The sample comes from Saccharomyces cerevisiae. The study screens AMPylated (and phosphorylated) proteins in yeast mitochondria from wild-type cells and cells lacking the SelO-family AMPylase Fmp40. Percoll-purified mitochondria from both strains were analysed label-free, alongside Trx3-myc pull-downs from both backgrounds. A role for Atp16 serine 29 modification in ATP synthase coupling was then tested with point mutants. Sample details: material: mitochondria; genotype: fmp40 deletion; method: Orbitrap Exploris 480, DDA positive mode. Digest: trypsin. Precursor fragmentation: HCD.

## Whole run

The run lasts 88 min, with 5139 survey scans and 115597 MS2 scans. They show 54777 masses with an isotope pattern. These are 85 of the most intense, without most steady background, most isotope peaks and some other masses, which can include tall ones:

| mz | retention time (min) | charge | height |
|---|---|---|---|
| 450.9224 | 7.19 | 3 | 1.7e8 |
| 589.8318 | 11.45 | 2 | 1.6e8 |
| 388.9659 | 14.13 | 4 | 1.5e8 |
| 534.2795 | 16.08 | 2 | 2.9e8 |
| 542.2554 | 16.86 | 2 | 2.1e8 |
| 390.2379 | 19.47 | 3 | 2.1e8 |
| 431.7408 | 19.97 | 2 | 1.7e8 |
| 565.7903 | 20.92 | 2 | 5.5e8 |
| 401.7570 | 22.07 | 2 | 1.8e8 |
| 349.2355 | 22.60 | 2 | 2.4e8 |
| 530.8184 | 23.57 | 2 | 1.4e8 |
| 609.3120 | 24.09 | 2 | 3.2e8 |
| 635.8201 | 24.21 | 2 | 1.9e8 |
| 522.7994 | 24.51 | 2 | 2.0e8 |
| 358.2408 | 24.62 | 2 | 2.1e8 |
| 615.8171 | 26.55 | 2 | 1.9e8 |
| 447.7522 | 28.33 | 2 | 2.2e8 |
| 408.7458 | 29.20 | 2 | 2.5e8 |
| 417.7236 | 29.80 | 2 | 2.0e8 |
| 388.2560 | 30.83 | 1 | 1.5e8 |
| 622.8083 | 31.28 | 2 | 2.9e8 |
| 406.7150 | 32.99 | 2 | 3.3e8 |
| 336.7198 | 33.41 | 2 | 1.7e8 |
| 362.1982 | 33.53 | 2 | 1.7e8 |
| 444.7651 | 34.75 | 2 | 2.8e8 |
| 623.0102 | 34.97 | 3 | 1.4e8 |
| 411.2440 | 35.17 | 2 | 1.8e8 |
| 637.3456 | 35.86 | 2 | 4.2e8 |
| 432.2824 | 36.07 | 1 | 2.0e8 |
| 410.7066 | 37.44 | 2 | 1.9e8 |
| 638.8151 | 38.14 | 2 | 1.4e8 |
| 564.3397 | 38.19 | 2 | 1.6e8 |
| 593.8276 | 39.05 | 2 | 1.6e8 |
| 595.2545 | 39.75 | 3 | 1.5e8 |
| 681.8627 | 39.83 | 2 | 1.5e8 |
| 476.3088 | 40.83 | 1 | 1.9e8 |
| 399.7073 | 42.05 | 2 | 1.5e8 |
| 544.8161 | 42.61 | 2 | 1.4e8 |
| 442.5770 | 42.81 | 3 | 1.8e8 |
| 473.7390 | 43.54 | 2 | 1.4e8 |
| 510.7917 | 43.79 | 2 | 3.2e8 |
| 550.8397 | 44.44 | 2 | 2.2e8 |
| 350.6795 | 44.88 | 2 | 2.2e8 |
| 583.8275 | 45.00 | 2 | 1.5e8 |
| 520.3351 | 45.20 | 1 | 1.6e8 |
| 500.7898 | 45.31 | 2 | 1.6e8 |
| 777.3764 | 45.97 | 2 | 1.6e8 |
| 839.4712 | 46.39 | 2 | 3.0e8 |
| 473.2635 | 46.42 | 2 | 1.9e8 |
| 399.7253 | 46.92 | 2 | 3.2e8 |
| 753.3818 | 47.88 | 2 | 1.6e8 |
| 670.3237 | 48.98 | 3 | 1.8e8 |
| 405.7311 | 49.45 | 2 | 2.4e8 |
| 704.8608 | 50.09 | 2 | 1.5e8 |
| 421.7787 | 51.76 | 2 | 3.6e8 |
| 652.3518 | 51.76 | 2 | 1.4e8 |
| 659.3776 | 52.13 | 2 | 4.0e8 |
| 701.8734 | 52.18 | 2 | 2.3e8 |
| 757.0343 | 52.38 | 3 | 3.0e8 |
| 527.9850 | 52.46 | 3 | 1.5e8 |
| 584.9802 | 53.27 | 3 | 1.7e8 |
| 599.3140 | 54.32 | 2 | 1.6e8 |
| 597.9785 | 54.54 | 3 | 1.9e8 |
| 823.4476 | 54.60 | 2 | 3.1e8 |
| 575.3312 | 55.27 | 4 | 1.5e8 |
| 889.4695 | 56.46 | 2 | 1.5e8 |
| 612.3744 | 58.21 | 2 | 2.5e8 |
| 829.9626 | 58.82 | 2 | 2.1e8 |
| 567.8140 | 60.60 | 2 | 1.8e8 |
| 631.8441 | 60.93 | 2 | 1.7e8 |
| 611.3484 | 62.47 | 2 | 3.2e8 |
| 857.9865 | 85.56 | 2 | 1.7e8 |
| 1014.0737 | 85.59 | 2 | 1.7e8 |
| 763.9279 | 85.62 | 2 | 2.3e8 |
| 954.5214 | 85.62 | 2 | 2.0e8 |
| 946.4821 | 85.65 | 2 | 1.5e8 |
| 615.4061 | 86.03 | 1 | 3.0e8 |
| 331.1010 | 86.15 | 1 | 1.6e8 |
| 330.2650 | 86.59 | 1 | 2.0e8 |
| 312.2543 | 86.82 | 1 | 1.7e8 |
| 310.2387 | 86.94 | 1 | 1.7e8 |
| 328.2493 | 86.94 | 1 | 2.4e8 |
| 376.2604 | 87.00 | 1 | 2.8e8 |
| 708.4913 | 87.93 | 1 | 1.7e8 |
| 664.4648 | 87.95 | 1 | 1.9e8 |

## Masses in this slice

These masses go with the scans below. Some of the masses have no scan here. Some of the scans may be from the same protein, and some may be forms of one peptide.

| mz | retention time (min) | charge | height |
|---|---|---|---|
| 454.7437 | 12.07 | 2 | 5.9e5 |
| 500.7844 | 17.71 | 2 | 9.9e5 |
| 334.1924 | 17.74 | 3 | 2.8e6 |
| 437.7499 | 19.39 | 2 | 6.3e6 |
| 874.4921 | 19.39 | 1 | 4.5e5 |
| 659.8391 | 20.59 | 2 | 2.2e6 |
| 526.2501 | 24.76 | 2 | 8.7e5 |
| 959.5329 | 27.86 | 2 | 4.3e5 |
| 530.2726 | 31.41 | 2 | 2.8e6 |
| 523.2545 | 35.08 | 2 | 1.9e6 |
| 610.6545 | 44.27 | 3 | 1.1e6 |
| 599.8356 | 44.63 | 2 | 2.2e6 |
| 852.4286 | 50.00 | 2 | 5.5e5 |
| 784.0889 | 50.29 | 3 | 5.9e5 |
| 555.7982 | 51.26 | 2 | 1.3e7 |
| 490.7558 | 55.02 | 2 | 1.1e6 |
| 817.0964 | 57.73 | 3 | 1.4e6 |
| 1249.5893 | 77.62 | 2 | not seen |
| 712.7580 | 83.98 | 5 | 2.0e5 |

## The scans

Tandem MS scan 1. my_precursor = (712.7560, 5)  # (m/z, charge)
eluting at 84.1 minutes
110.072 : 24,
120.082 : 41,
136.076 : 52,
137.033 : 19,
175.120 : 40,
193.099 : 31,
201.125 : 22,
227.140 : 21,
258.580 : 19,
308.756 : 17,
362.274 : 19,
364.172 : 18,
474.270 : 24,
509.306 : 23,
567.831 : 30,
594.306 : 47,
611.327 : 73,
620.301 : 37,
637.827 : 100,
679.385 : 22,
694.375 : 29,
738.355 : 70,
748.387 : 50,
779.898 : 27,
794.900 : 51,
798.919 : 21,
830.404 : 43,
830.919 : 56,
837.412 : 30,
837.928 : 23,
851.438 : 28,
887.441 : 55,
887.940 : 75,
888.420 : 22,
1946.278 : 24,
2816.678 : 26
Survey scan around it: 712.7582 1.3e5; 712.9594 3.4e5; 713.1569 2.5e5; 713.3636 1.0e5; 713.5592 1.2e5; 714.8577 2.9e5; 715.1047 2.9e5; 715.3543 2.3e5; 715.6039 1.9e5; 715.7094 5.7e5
What each peak is:
* 175.120 = y1
* 474.270 = y4
* 611.327 = y5
* 748.387 = y6
* 594.306 = y9²⁺
* 637.827 = y10²⁺
* 779.898 = y13²⁺
* 837.412 = y14²⁺
* 738.355 = b13²⁺
* 794.900 = b14²⁺
* 887.441 = b16²⁺
* 201.125 = IS internal
* 110.072 = immonium H
* 136.076 = immonium Y
* 887.940 = b16²⁺+i
Likeliest peptide: N(+0.98)GTHTLM(+15.99)ELNHPIIANLDGNISYYIHHALDR - 65%; NGTHTLM(+15.99)ELN(+0.98)HPIIANLDGNISYYIHHALDR - 10%
The site of the modification is ambiguous.

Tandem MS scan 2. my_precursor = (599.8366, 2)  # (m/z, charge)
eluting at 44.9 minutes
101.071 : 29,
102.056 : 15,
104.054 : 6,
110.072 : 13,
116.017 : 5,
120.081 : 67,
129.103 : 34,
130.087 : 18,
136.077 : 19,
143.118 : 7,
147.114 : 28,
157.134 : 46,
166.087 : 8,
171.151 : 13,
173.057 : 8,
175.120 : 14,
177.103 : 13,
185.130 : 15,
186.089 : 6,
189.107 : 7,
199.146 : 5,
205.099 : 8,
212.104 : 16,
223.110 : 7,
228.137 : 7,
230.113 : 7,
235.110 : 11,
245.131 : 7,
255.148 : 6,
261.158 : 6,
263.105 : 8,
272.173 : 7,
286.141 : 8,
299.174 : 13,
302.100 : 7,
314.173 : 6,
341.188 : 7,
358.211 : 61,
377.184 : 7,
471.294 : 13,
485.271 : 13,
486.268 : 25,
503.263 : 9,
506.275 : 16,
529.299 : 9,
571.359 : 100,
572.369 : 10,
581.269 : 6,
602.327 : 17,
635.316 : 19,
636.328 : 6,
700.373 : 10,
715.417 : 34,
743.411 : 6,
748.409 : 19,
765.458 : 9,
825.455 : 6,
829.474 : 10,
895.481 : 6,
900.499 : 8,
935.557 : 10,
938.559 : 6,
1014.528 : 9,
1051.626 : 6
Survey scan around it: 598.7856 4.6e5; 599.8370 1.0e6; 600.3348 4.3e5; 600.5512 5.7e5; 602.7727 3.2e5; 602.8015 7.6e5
What each peak is:
* 147.114 = y1
* 261.158 = y2
* 358.211 = y3
* 471.294 = y4
* 715.417 = y6
* 900.499 = y8
* 185.130 = b2
* 299.174 = b3
* 129.103 = y1-H2O
* 130.087 = y1-NH3
* 341.188 = y3-NH3
* 157.134 = a2
* 120.081 = immonium F
Likeliest peptide: AINANPFLPNK - 99%
Looks chimeric with: GDEFLEAYPR (2+), giving b2 173.057, y1 175.120, y2 272.173, b3 302.100, y4 506.275, y5 635.316, y6 748.409

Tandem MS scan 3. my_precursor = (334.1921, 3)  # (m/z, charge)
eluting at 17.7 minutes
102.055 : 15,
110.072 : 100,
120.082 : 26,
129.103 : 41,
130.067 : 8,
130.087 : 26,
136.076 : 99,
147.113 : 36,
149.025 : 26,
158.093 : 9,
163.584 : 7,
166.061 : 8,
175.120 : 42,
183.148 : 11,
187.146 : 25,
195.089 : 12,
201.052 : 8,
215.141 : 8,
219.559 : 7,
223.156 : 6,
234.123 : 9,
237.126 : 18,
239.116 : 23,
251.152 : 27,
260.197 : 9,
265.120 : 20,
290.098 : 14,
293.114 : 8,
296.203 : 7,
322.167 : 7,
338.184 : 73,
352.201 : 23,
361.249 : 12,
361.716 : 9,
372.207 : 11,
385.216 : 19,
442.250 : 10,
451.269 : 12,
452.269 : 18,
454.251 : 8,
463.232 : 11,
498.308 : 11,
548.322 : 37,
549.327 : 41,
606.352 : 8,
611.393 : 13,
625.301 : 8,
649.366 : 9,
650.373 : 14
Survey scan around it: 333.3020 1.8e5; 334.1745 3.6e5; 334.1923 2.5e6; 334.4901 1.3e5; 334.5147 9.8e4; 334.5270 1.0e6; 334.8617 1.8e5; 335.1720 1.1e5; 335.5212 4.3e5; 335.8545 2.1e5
What each peak is:
* 175.120 = y1
* 338.184 = y2
* 451.269 = y3
* 548.322 = y4
* 649.366 = y5
* 215.141 = b2
* 352.201 = b3
* 158.093 = y1-NH3
* 187.146 = a2
* 223.156 = LH-CO internal
* 239.116 = HT internal
* 251.152 = LH internal
* 110.072 = immonium H
* 136.076 = immonium Y
Likeliest peptide: TLHTPIYR - 99%

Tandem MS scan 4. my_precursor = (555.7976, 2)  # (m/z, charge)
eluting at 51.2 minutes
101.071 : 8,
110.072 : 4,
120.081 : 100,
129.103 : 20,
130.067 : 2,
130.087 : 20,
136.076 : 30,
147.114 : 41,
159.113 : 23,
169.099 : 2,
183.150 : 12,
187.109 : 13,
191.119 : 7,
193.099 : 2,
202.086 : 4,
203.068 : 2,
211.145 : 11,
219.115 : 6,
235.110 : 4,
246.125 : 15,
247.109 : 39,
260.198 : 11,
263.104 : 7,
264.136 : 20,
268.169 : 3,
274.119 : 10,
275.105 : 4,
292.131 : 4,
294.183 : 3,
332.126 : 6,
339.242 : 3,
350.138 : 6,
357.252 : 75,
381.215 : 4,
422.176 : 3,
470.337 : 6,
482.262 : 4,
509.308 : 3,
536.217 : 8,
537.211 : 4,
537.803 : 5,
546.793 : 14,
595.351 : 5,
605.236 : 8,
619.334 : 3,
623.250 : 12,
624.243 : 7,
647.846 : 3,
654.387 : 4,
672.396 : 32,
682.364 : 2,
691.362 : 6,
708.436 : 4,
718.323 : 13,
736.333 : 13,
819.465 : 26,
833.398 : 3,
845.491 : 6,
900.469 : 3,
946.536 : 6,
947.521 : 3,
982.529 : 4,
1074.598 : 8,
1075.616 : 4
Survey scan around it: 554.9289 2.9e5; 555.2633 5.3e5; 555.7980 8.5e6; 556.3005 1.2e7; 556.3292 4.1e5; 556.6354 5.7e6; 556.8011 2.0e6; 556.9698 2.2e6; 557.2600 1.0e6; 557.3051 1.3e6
What each peak is:
* 147.114 = y1
* 260.198 = y2
* 357.252 = y3
* 470.337 = y4
* 672.396 = y6
* 819.465 = y7
* 982.529 = y8
* 292.131 = b2
* 129.103 = y1-H2O
* 130.087 = y1-NH3
* 339.242 = y3-H2O
* 654.387 = y6-H2O
* 274.119 = b2-H2O
* 275.105 = b2-NH3
* 422.176 = b3-NH3
* 536.217 = b4-H2O
* 623.250 = b5-H2O
* 736.333 = b6-H2O
* 101.071 = a1
* 264.136 = a2
* 546.793 = prec-H2O²⁺
* 183.150 = LP-CO internal
* 203.068 = DS internal
* 211.145 = LP internal
* 235.110 = FD-CO internal
* 263.104 = FD internal
* 332.126 = FDS-H2O internal
* 350.138 = FDS internal
* 120.081 = immonium F
* 136.076 = immonium Y
Likeliest peptide: QYFDSLPLK - 99%
Looks chimeric with: VSVSGYGATHLLTSFK (3+), giving b2 187.109, y2 294.183, y3 381.215, y4 482.262, y5 595.351, y6 708.436, y7 845.491, y8 946.536, y10 1074.598

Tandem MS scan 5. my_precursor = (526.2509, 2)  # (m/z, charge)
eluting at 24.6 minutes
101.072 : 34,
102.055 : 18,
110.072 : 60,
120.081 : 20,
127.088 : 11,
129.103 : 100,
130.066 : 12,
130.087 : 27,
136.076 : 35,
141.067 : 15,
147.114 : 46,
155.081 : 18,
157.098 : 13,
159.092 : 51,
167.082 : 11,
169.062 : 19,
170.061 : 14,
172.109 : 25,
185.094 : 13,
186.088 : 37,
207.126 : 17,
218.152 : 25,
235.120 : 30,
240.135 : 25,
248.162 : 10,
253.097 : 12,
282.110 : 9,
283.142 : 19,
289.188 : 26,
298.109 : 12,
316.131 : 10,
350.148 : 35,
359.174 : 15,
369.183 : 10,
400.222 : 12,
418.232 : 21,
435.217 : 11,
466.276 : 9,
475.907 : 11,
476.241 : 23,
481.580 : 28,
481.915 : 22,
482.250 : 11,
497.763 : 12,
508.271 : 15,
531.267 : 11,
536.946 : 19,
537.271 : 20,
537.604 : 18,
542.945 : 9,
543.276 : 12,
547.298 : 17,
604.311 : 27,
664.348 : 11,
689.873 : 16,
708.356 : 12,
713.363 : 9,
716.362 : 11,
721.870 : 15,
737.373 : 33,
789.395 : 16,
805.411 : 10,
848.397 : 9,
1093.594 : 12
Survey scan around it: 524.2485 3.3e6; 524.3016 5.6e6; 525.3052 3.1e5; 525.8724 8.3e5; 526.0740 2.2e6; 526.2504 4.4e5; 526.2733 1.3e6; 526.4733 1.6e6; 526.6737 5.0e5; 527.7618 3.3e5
What each peak is:
* 147.114 = y1
* 248.162 = y2
* 737.373 = y6
* 186.088 = b2
* 129.103 = y1-H2O
* 130.087 = y1-NH3
* 848.397 = y7-H2O
* 169.062 = b2-NH3
* 298.109 = b3-NH3
* 102.055 = immonium E
* 120.081 = immonium F
Likeliest peptide: ANEPNFMTK - 99%

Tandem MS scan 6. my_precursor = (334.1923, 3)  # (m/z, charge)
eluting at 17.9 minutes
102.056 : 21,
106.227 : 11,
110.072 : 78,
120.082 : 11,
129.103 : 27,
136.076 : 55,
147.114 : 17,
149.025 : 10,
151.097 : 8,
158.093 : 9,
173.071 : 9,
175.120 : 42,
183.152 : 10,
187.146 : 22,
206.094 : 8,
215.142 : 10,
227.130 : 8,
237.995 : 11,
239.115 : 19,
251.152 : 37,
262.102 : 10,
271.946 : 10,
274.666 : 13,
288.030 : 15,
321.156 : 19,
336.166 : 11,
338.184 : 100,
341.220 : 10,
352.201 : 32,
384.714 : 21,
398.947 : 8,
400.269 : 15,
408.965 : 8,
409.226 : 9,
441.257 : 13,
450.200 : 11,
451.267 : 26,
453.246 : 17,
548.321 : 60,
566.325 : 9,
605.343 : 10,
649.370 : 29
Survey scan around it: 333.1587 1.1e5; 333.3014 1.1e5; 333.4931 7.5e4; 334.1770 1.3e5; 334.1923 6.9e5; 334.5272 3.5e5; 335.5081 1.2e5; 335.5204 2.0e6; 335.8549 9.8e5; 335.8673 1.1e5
The same precursor as scan 3 and at about the same time. Recurring here: scan 3's b2, b3, y1, y2, y3, y4 and y5.
What each peak is:
* 175.120 = y1
* 338.184 = y2
* 451.267 = y3
* 548.321 = y4
* 274.666 = y4²⁺
* 649.370 = y5
* 215.142 = b2
* 352.201 = b3
* 453.246 = b4
* 227.130 = b4²⁺
* 158.093 = y1-NH3
* 321.156 = y2-NH3
* 384.714 = y6-H2O²⁺
* 441.257 = y7-H2O²⁺
* 187.146 = a2
* 239.115 = HT internal
* 251.152 = LH internal
* 110.072 = immonium H
* 136.076 = immonium Y
Likeliest peptide: TLHTPIYR - 99%

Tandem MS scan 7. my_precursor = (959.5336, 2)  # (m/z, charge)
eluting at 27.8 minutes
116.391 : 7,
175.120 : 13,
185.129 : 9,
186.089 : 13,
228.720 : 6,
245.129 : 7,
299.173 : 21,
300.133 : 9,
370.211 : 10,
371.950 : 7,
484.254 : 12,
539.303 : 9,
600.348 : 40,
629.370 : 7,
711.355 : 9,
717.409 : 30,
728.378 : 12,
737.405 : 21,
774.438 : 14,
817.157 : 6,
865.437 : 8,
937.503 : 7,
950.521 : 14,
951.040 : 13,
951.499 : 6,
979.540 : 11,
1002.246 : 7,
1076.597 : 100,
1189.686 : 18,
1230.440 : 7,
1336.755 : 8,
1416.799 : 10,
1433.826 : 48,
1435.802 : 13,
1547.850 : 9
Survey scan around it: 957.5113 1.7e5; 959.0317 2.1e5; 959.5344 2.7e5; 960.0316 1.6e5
What each peak is:
* 175.120 = y1
* 600.348 = y5
* 737.405 = y6
* 979.540 = y8
* 1076.597 = y9
* 1189.686 = y10
* 1336.755 = y11
* 717.409 = y12²⁺
* 1547.850 = y13
* 774.438 = y13²⁺
* 185.129 = b2
* 299.173 = b3
* 370.211 = b4
* 484.254 = b5
* 728.378 = b7
* 711.355 = b7-NH3
* 950.521 = prec-NH3²⁺
* 186.089 = NA internal
* 245.129 = PF internal
* 300.133 = NAN internal
Likeliest peptide: AINANPFLPNKHPVTQR isolated at M+1 - 99%

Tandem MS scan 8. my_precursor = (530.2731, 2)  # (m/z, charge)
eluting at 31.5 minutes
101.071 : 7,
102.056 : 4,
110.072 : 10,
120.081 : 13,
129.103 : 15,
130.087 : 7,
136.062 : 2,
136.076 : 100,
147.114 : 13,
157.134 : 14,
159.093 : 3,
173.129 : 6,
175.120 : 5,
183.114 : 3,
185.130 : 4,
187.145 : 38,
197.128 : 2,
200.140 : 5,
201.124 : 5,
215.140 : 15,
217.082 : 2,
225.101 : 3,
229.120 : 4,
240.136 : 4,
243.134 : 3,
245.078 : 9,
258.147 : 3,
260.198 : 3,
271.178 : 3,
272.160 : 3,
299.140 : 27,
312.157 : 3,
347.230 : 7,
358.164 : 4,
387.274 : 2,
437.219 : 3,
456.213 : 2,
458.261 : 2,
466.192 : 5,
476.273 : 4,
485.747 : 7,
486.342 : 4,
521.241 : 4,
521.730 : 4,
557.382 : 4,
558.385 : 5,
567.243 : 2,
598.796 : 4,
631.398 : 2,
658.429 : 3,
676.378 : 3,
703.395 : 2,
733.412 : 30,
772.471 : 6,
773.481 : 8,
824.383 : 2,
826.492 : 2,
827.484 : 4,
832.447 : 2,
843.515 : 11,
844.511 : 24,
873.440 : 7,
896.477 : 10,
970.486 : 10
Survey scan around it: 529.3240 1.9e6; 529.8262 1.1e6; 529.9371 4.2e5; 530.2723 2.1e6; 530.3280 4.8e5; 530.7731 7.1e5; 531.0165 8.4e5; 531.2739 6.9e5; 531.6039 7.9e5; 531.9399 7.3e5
What each peak is:
* 147.114 = y1
* 260.198 = y2
* 347.230 = y3
* 476.273 = y4
* 733.412 = y7
* 896.477 = y8
* 129.103 = y1-H2O
* 130.087 = y1-NH3
* 458.261 = y4-H2O
* 299.140 = a2
* 240.136 = GSI-H2O internal
* 258.147 = GSI internal
* 102.056 = immonium E
* 136.076 = immonium Y
Likeliest peptide: YYGSIESIK - 99%

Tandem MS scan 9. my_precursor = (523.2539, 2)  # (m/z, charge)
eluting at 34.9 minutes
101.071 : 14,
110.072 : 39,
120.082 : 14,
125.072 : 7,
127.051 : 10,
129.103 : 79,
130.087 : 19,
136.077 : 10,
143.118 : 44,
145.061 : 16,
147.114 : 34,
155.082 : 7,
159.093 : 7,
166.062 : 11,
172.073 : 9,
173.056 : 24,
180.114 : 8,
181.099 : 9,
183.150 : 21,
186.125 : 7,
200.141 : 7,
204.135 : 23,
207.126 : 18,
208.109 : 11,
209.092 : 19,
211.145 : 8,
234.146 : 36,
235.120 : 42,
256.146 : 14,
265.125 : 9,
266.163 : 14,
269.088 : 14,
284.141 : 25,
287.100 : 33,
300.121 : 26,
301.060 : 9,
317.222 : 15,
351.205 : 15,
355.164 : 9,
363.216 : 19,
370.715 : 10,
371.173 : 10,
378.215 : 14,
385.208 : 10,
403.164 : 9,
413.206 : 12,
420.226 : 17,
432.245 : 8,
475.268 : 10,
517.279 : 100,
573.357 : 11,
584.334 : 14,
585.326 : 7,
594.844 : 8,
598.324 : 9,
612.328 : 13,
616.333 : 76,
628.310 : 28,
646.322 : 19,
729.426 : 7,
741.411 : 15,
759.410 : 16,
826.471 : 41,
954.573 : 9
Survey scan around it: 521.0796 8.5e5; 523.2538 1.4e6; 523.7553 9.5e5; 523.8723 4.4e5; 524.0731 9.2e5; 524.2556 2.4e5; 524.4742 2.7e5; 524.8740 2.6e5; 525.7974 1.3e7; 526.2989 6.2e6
What each peak is:
* 147.114 = y1
* 234.146 = y2
* 420.226 = y3
* 517.279 = y4
* 646.322 = y5
* 759.410 = y6
* 173.056 = b2
* 287.100 = b3
* 129.103 = y1-H2O
* 130.087 = y1-NH3
* 628.310 = y5-H2O
* 269.088 = b3-H2O
* 145.061 = a2
* 371.173 = PWS internal
* 159.093 = immonium W
Likeliest peptide: DGNLEPWSK - 99%

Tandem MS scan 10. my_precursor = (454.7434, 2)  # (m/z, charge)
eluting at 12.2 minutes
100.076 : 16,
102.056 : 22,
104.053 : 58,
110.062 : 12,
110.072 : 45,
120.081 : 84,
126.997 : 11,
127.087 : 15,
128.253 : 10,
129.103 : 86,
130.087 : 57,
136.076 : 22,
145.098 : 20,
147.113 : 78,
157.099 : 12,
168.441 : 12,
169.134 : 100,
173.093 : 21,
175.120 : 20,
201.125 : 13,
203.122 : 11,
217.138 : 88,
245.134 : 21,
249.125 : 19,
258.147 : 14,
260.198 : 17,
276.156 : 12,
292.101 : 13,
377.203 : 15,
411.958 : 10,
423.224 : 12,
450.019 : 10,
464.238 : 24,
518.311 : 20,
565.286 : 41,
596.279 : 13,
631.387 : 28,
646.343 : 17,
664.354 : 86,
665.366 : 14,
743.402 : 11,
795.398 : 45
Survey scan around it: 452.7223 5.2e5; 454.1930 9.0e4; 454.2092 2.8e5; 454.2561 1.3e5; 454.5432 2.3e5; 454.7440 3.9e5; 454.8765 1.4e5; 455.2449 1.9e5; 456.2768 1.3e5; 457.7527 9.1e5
What each peak is:
* 147.113 = y1
* 276.156 = y2
* 377.203 = y3
* 464.238 = y4
* 565.286 = y5
* 664.354 = y6
* 795.398 = y7
* 245.134 = b2
* 129.103 = y1-H2O
* 130.087 = y1-NH3
* 258.147 = y2-H2O
* 646.343 = y6-H2O
* 217.138 = a2
* 201.125 = VT internal
* 102.056 = immonium E
* 104.053 = immonium M
Likeliest peptide: LMVTSTEK - 99%

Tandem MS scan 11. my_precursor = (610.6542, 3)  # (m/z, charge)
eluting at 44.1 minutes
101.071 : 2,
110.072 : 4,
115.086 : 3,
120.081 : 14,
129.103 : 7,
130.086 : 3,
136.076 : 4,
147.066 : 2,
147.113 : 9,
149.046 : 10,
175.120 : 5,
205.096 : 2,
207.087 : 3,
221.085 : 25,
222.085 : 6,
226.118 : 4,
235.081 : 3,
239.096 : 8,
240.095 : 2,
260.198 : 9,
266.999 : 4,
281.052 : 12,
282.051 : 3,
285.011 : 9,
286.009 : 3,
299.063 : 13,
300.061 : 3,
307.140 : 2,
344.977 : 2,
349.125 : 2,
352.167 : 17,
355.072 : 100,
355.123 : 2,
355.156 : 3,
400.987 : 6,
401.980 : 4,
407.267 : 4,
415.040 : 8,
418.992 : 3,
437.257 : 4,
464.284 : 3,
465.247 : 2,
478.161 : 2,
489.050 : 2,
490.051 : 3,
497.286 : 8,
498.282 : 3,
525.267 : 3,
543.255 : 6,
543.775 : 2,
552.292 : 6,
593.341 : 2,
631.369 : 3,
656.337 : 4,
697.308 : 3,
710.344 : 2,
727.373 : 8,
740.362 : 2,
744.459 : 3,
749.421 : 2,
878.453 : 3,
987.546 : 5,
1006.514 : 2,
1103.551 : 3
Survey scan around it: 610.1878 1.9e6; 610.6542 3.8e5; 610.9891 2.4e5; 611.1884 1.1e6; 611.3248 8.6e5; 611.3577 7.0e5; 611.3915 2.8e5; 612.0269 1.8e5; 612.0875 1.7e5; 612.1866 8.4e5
What each peak is:
* 147.113 = y1
* 260.198 = y2
* 407.267 = y3
* 749.421 = y6
* 1006.514 = y8
* 552.292 = y9²⁺
* 543.255 = b5
* 656.337 = b6
* 727.373 = b7
* 129.103 = y1-H2O
* 130.086 = y1-NH3
* 543.775 = y9-NH3²⁺
* 710.344 = b7-NH3
* 101.071 = immonium Q
* 120.081 = immonium F
Likeliest peptide: KANNDLAPQENLDFIK - 99%

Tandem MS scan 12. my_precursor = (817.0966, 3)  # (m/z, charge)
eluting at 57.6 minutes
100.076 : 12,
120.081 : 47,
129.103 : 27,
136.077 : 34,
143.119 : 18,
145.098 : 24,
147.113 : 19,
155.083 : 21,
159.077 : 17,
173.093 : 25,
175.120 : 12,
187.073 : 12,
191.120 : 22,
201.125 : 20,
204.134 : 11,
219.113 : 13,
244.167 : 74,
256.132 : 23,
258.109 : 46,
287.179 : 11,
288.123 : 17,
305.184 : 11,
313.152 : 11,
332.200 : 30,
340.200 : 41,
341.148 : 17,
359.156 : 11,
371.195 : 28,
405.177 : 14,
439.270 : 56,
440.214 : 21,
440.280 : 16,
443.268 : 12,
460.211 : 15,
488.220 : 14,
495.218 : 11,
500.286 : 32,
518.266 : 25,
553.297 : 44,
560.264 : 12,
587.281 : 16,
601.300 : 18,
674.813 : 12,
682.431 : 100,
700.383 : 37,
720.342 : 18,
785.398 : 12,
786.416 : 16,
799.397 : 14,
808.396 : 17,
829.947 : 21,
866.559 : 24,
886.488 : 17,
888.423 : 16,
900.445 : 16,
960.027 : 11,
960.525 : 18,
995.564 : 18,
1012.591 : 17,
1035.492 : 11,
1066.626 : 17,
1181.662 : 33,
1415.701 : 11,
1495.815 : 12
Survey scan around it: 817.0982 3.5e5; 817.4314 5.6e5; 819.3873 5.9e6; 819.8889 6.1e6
What each peak is:
* 147.113 = y1
* 244.167 = y2
* 682.431 = y6
* 866.559 = y8
* 1066.626 = y10
* 1181.662 = y11
* 1495.815 = y14
* 829.947 = y15²⁺
* 886.488 = y16²⁺
* 960.027 = y17²⁺
* 173.093 = b2
* 460.211 = b5
* 129.103 = y1-H2O
* 155.083 = b2-H2O
* 256.132 = b3-H2O
* 313.152 = b4-H2O
* 145.098 = a2
* 258.109 = GEA internal
* 288.123 = TGE internal
* 332.200 = AFL internal
* 340.200 = PNK internal
* 359.156 = TGEA internal
* 405.177 = GEAF internal
* 439.270 = PNKV internal
* 120.081 = immonium F
* 136.077 = immonium Y
* 960.525 = y17²⁺+i
Likeliest peptide: ATTGEAFLYNSIDAEAIPNKVPK - 99%

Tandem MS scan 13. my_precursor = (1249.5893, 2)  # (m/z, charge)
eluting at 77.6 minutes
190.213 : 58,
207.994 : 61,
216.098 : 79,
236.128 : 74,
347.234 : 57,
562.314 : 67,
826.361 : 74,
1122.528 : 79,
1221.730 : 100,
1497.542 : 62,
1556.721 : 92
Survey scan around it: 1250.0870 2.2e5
What each peak is:
* 347.234 = y3
* 562.314 = y5
* 1556.721 = y14
* 216.098 = b2
* 1122.528 = y11-CH4SO
* 826.361 = b8-NH3
Likeliest peptide: SQNDVDALVEQLTM(+15.99)SSSDSQSIK - 60%

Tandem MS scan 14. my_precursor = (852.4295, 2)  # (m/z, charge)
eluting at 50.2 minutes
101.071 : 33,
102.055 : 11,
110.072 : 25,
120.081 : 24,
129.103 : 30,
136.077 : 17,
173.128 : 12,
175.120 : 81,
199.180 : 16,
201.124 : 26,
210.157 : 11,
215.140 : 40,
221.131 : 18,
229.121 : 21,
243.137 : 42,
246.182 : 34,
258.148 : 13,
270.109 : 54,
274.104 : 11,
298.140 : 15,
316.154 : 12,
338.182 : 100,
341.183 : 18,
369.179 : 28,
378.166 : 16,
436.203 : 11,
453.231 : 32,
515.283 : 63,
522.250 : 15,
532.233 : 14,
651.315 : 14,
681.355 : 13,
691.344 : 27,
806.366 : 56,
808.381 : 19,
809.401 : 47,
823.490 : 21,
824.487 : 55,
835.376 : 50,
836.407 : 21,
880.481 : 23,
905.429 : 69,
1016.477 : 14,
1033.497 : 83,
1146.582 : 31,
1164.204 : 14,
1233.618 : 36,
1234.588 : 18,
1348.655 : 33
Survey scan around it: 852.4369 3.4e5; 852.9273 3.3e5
What each peak is:
* 175.120 = y1
* 691.344 = y6
* 806.366 = y7
* 905.429 = y8
* 1033.497 = y9
* 1146.582 = y10
* 1233.618 = y11
* 1348.655 = y12
* 243.137 = b2
* 1016.477 = y9-NH3
* 453.231 = b4-H2O
* 880.481 = b8-H2O
* 102.055 = a1
* 215.140 = a2
* 298.140 = LDS-H2O internal
* 316.154 = LDS internal
* 101.071 = immonium Q
Likeliest peptide: ELLDSLQVDEATNTR - 99%

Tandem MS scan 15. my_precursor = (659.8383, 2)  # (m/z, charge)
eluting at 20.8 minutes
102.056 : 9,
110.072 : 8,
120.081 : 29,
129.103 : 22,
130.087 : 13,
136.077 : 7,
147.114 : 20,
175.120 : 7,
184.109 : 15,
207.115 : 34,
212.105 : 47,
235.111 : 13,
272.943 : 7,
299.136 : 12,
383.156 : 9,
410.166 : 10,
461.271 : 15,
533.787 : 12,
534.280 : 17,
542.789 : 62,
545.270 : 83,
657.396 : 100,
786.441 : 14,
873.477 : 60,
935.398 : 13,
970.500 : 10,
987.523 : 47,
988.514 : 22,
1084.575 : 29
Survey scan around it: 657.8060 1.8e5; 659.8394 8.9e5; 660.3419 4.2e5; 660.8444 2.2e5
What each peak is:
* 147.114 = y1
* 461.271 = y4
* 657.396 = y6
* 786.441 = y7
* 873.477 = y8
* 987.523 = y9
* 1084.575 = y10
* 542.789 = y10²⁺
* 235.111 = b2
* 129.103 = y1-H2O
* 130.087 = y1-NH3
* 970.500 = y9-NH3
* 533.787 = y10-H2O²⁺
* 534.280 = y10-NH3²⁺
* 207.115 = a2
* 184.109 = PN-CO internal
* 212.105 = PN internal
* 299.136 = SPN internal
* 102.056 = immonium E
* 120.081 = immonium F
Likeliest peptide: FSPNSEPVNTVK - 99%

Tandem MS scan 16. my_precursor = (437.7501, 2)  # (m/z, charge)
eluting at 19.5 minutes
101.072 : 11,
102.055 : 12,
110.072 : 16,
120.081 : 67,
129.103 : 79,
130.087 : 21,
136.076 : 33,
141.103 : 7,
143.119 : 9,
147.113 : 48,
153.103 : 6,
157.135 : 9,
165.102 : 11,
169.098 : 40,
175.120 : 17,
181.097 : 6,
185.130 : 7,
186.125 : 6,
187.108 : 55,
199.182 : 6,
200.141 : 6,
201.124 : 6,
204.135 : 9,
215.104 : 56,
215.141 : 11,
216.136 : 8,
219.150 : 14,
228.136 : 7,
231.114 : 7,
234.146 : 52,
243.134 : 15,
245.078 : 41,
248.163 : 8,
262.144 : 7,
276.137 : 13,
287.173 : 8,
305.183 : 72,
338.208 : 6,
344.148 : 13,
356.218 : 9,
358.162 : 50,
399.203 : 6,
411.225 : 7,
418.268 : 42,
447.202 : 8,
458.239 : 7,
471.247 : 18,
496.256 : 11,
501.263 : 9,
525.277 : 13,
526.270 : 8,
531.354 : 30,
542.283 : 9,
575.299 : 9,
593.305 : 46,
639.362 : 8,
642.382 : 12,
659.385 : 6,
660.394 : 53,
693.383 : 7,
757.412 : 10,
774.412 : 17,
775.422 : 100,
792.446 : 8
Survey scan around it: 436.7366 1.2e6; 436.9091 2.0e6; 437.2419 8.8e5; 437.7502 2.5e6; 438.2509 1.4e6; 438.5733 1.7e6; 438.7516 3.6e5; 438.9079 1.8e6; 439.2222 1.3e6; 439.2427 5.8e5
What each peak is:
* 147.113 = y1
* 234.146 = y2
* 305.183 = y3
* 418.268 = y4
* 531.354 = y5
* 660.394 = y6
* 775.422 = y7
* 215.104 = b2
* 344.148 = b3
* 129.103 = y1-H2O
* 130.087 = y1-NH3
* 216.136 = y2-H2O
* 287.173 = y3-H2O
* 201.124 = y4-NH3²⁺
* 642.382 = y6-H2O
* 757.412 = y7-H2O
* 187.108 = a2
* 157.135 = IA-CO internal
* 185.130 = IA internal
* 215.141 = EL-CO internal
* 243.134 = EL internal
* 245.078 = DE internal
* 338.208 = ELI-H2O internal
* 356.218 = ELI internal
* 358.162 = DEL internal
* 471.247 = DELI internal
* 102.055 = immonium E
Likeliest peptide: VDELIASK - 99%

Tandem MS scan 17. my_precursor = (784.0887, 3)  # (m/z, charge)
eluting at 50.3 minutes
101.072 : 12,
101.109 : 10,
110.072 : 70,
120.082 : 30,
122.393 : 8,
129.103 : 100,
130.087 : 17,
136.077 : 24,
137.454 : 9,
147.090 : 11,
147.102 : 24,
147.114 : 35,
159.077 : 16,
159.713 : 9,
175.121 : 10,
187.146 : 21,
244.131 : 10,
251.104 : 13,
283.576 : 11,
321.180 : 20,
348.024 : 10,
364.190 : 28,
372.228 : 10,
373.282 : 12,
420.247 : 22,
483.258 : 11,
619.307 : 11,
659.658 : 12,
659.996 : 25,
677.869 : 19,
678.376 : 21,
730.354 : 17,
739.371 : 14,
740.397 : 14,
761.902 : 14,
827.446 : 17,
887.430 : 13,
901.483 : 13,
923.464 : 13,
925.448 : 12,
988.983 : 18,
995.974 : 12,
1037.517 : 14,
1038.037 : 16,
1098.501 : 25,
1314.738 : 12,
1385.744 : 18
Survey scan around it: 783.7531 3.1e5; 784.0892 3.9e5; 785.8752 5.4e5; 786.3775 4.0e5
What each peak is:
* 147.114 = y1
* 373.282 = y3
* 187.146 = y3²⁺
* 901.483 = y7
* 1385.744 = y13
* 761.902 = y14²⁺
* 827.446 = b7
* 988.983 = b18²⁺
* 129.103 = y1-H2O
* 130.087 = y1-NH3
* 372.228 = b3-NH3
* 244.131 = b4-NH3²⁺
* 101.109 = a1
* 110.072 = immonium H
* 120.082 = immonium F
Likeliest peptide: KFLDSVHHAGGSIVHEFDIIK isolated at M+1 - 90%

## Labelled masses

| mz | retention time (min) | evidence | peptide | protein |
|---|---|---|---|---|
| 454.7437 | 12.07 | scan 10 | LMVTSTEK | MCT1 |
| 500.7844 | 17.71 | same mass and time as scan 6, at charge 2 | TLHTPIYR | TCM62 |
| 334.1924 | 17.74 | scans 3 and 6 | TLHTPIYR | TCM62 |
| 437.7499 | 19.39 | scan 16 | VDELIASK | MRPL25 |
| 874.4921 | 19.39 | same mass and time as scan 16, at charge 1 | VDELIASK | MRPL25 |
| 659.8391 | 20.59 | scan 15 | FSPNSEPVNTVK | TCM62 |
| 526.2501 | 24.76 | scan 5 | ANEPNFMTK | TCM62 |
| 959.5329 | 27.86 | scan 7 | AINANPFLPNKHPVTQR isolated at M+1 | MRPL25 |
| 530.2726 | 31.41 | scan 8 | YYGSIESIK | TCM62 |
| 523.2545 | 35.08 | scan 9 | DGNLEPWSK | TCM62 |
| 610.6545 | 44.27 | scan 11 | KANNDLAPQENLDFIK | TCM62 |
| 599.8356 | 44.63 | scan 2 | AINANPFLPNK | MRPL25 |
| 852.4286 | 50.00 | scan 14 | ELLDSLQVDEATNTR | TCM62 |
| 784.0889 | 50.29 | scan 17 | KFLDSVHHAGGSIVHEFDIIK isolated at M+1 | PBI2 |
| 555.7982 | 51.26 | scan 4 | QYFDSLPLK | MRPL25 |
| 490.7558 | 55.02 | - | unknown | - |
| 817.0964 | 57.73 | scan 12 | ATTGEAFLYNSIDAEAIPNKVPK | TCM62 |
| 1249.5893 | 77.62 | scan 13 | SQNDVDALVEQLTM(+15.99)SSSDSQSIK (uncertain) | TCM62, if the peptide is right |
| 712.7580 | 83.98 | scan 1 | N(+0.98)GTHTLM(+15.99)ELNHPIIANLDGNISYYIHHALDR (uncertain) | MCT1, if the peptide is right |

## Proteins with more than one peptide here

- Scans 2, 4, 7 and 16: 4 peptides of Large ribosomal subunit protein mL59 (MRPL25, P23369). These scans cover residues 5-13, 36-52 and 129-136 of its 157 residues.
- Scans 3, 5, 6, 8, 9, 11, 12, 14 and 15: 8 peptides of Mitochondrial chaperone TCM62 (TCM62, P38228). These scans cover residues 20-27, 84-98, 326-341, 370-401, 463-471 and 518-538 of its 572 residues. Scan 13 may belong here too.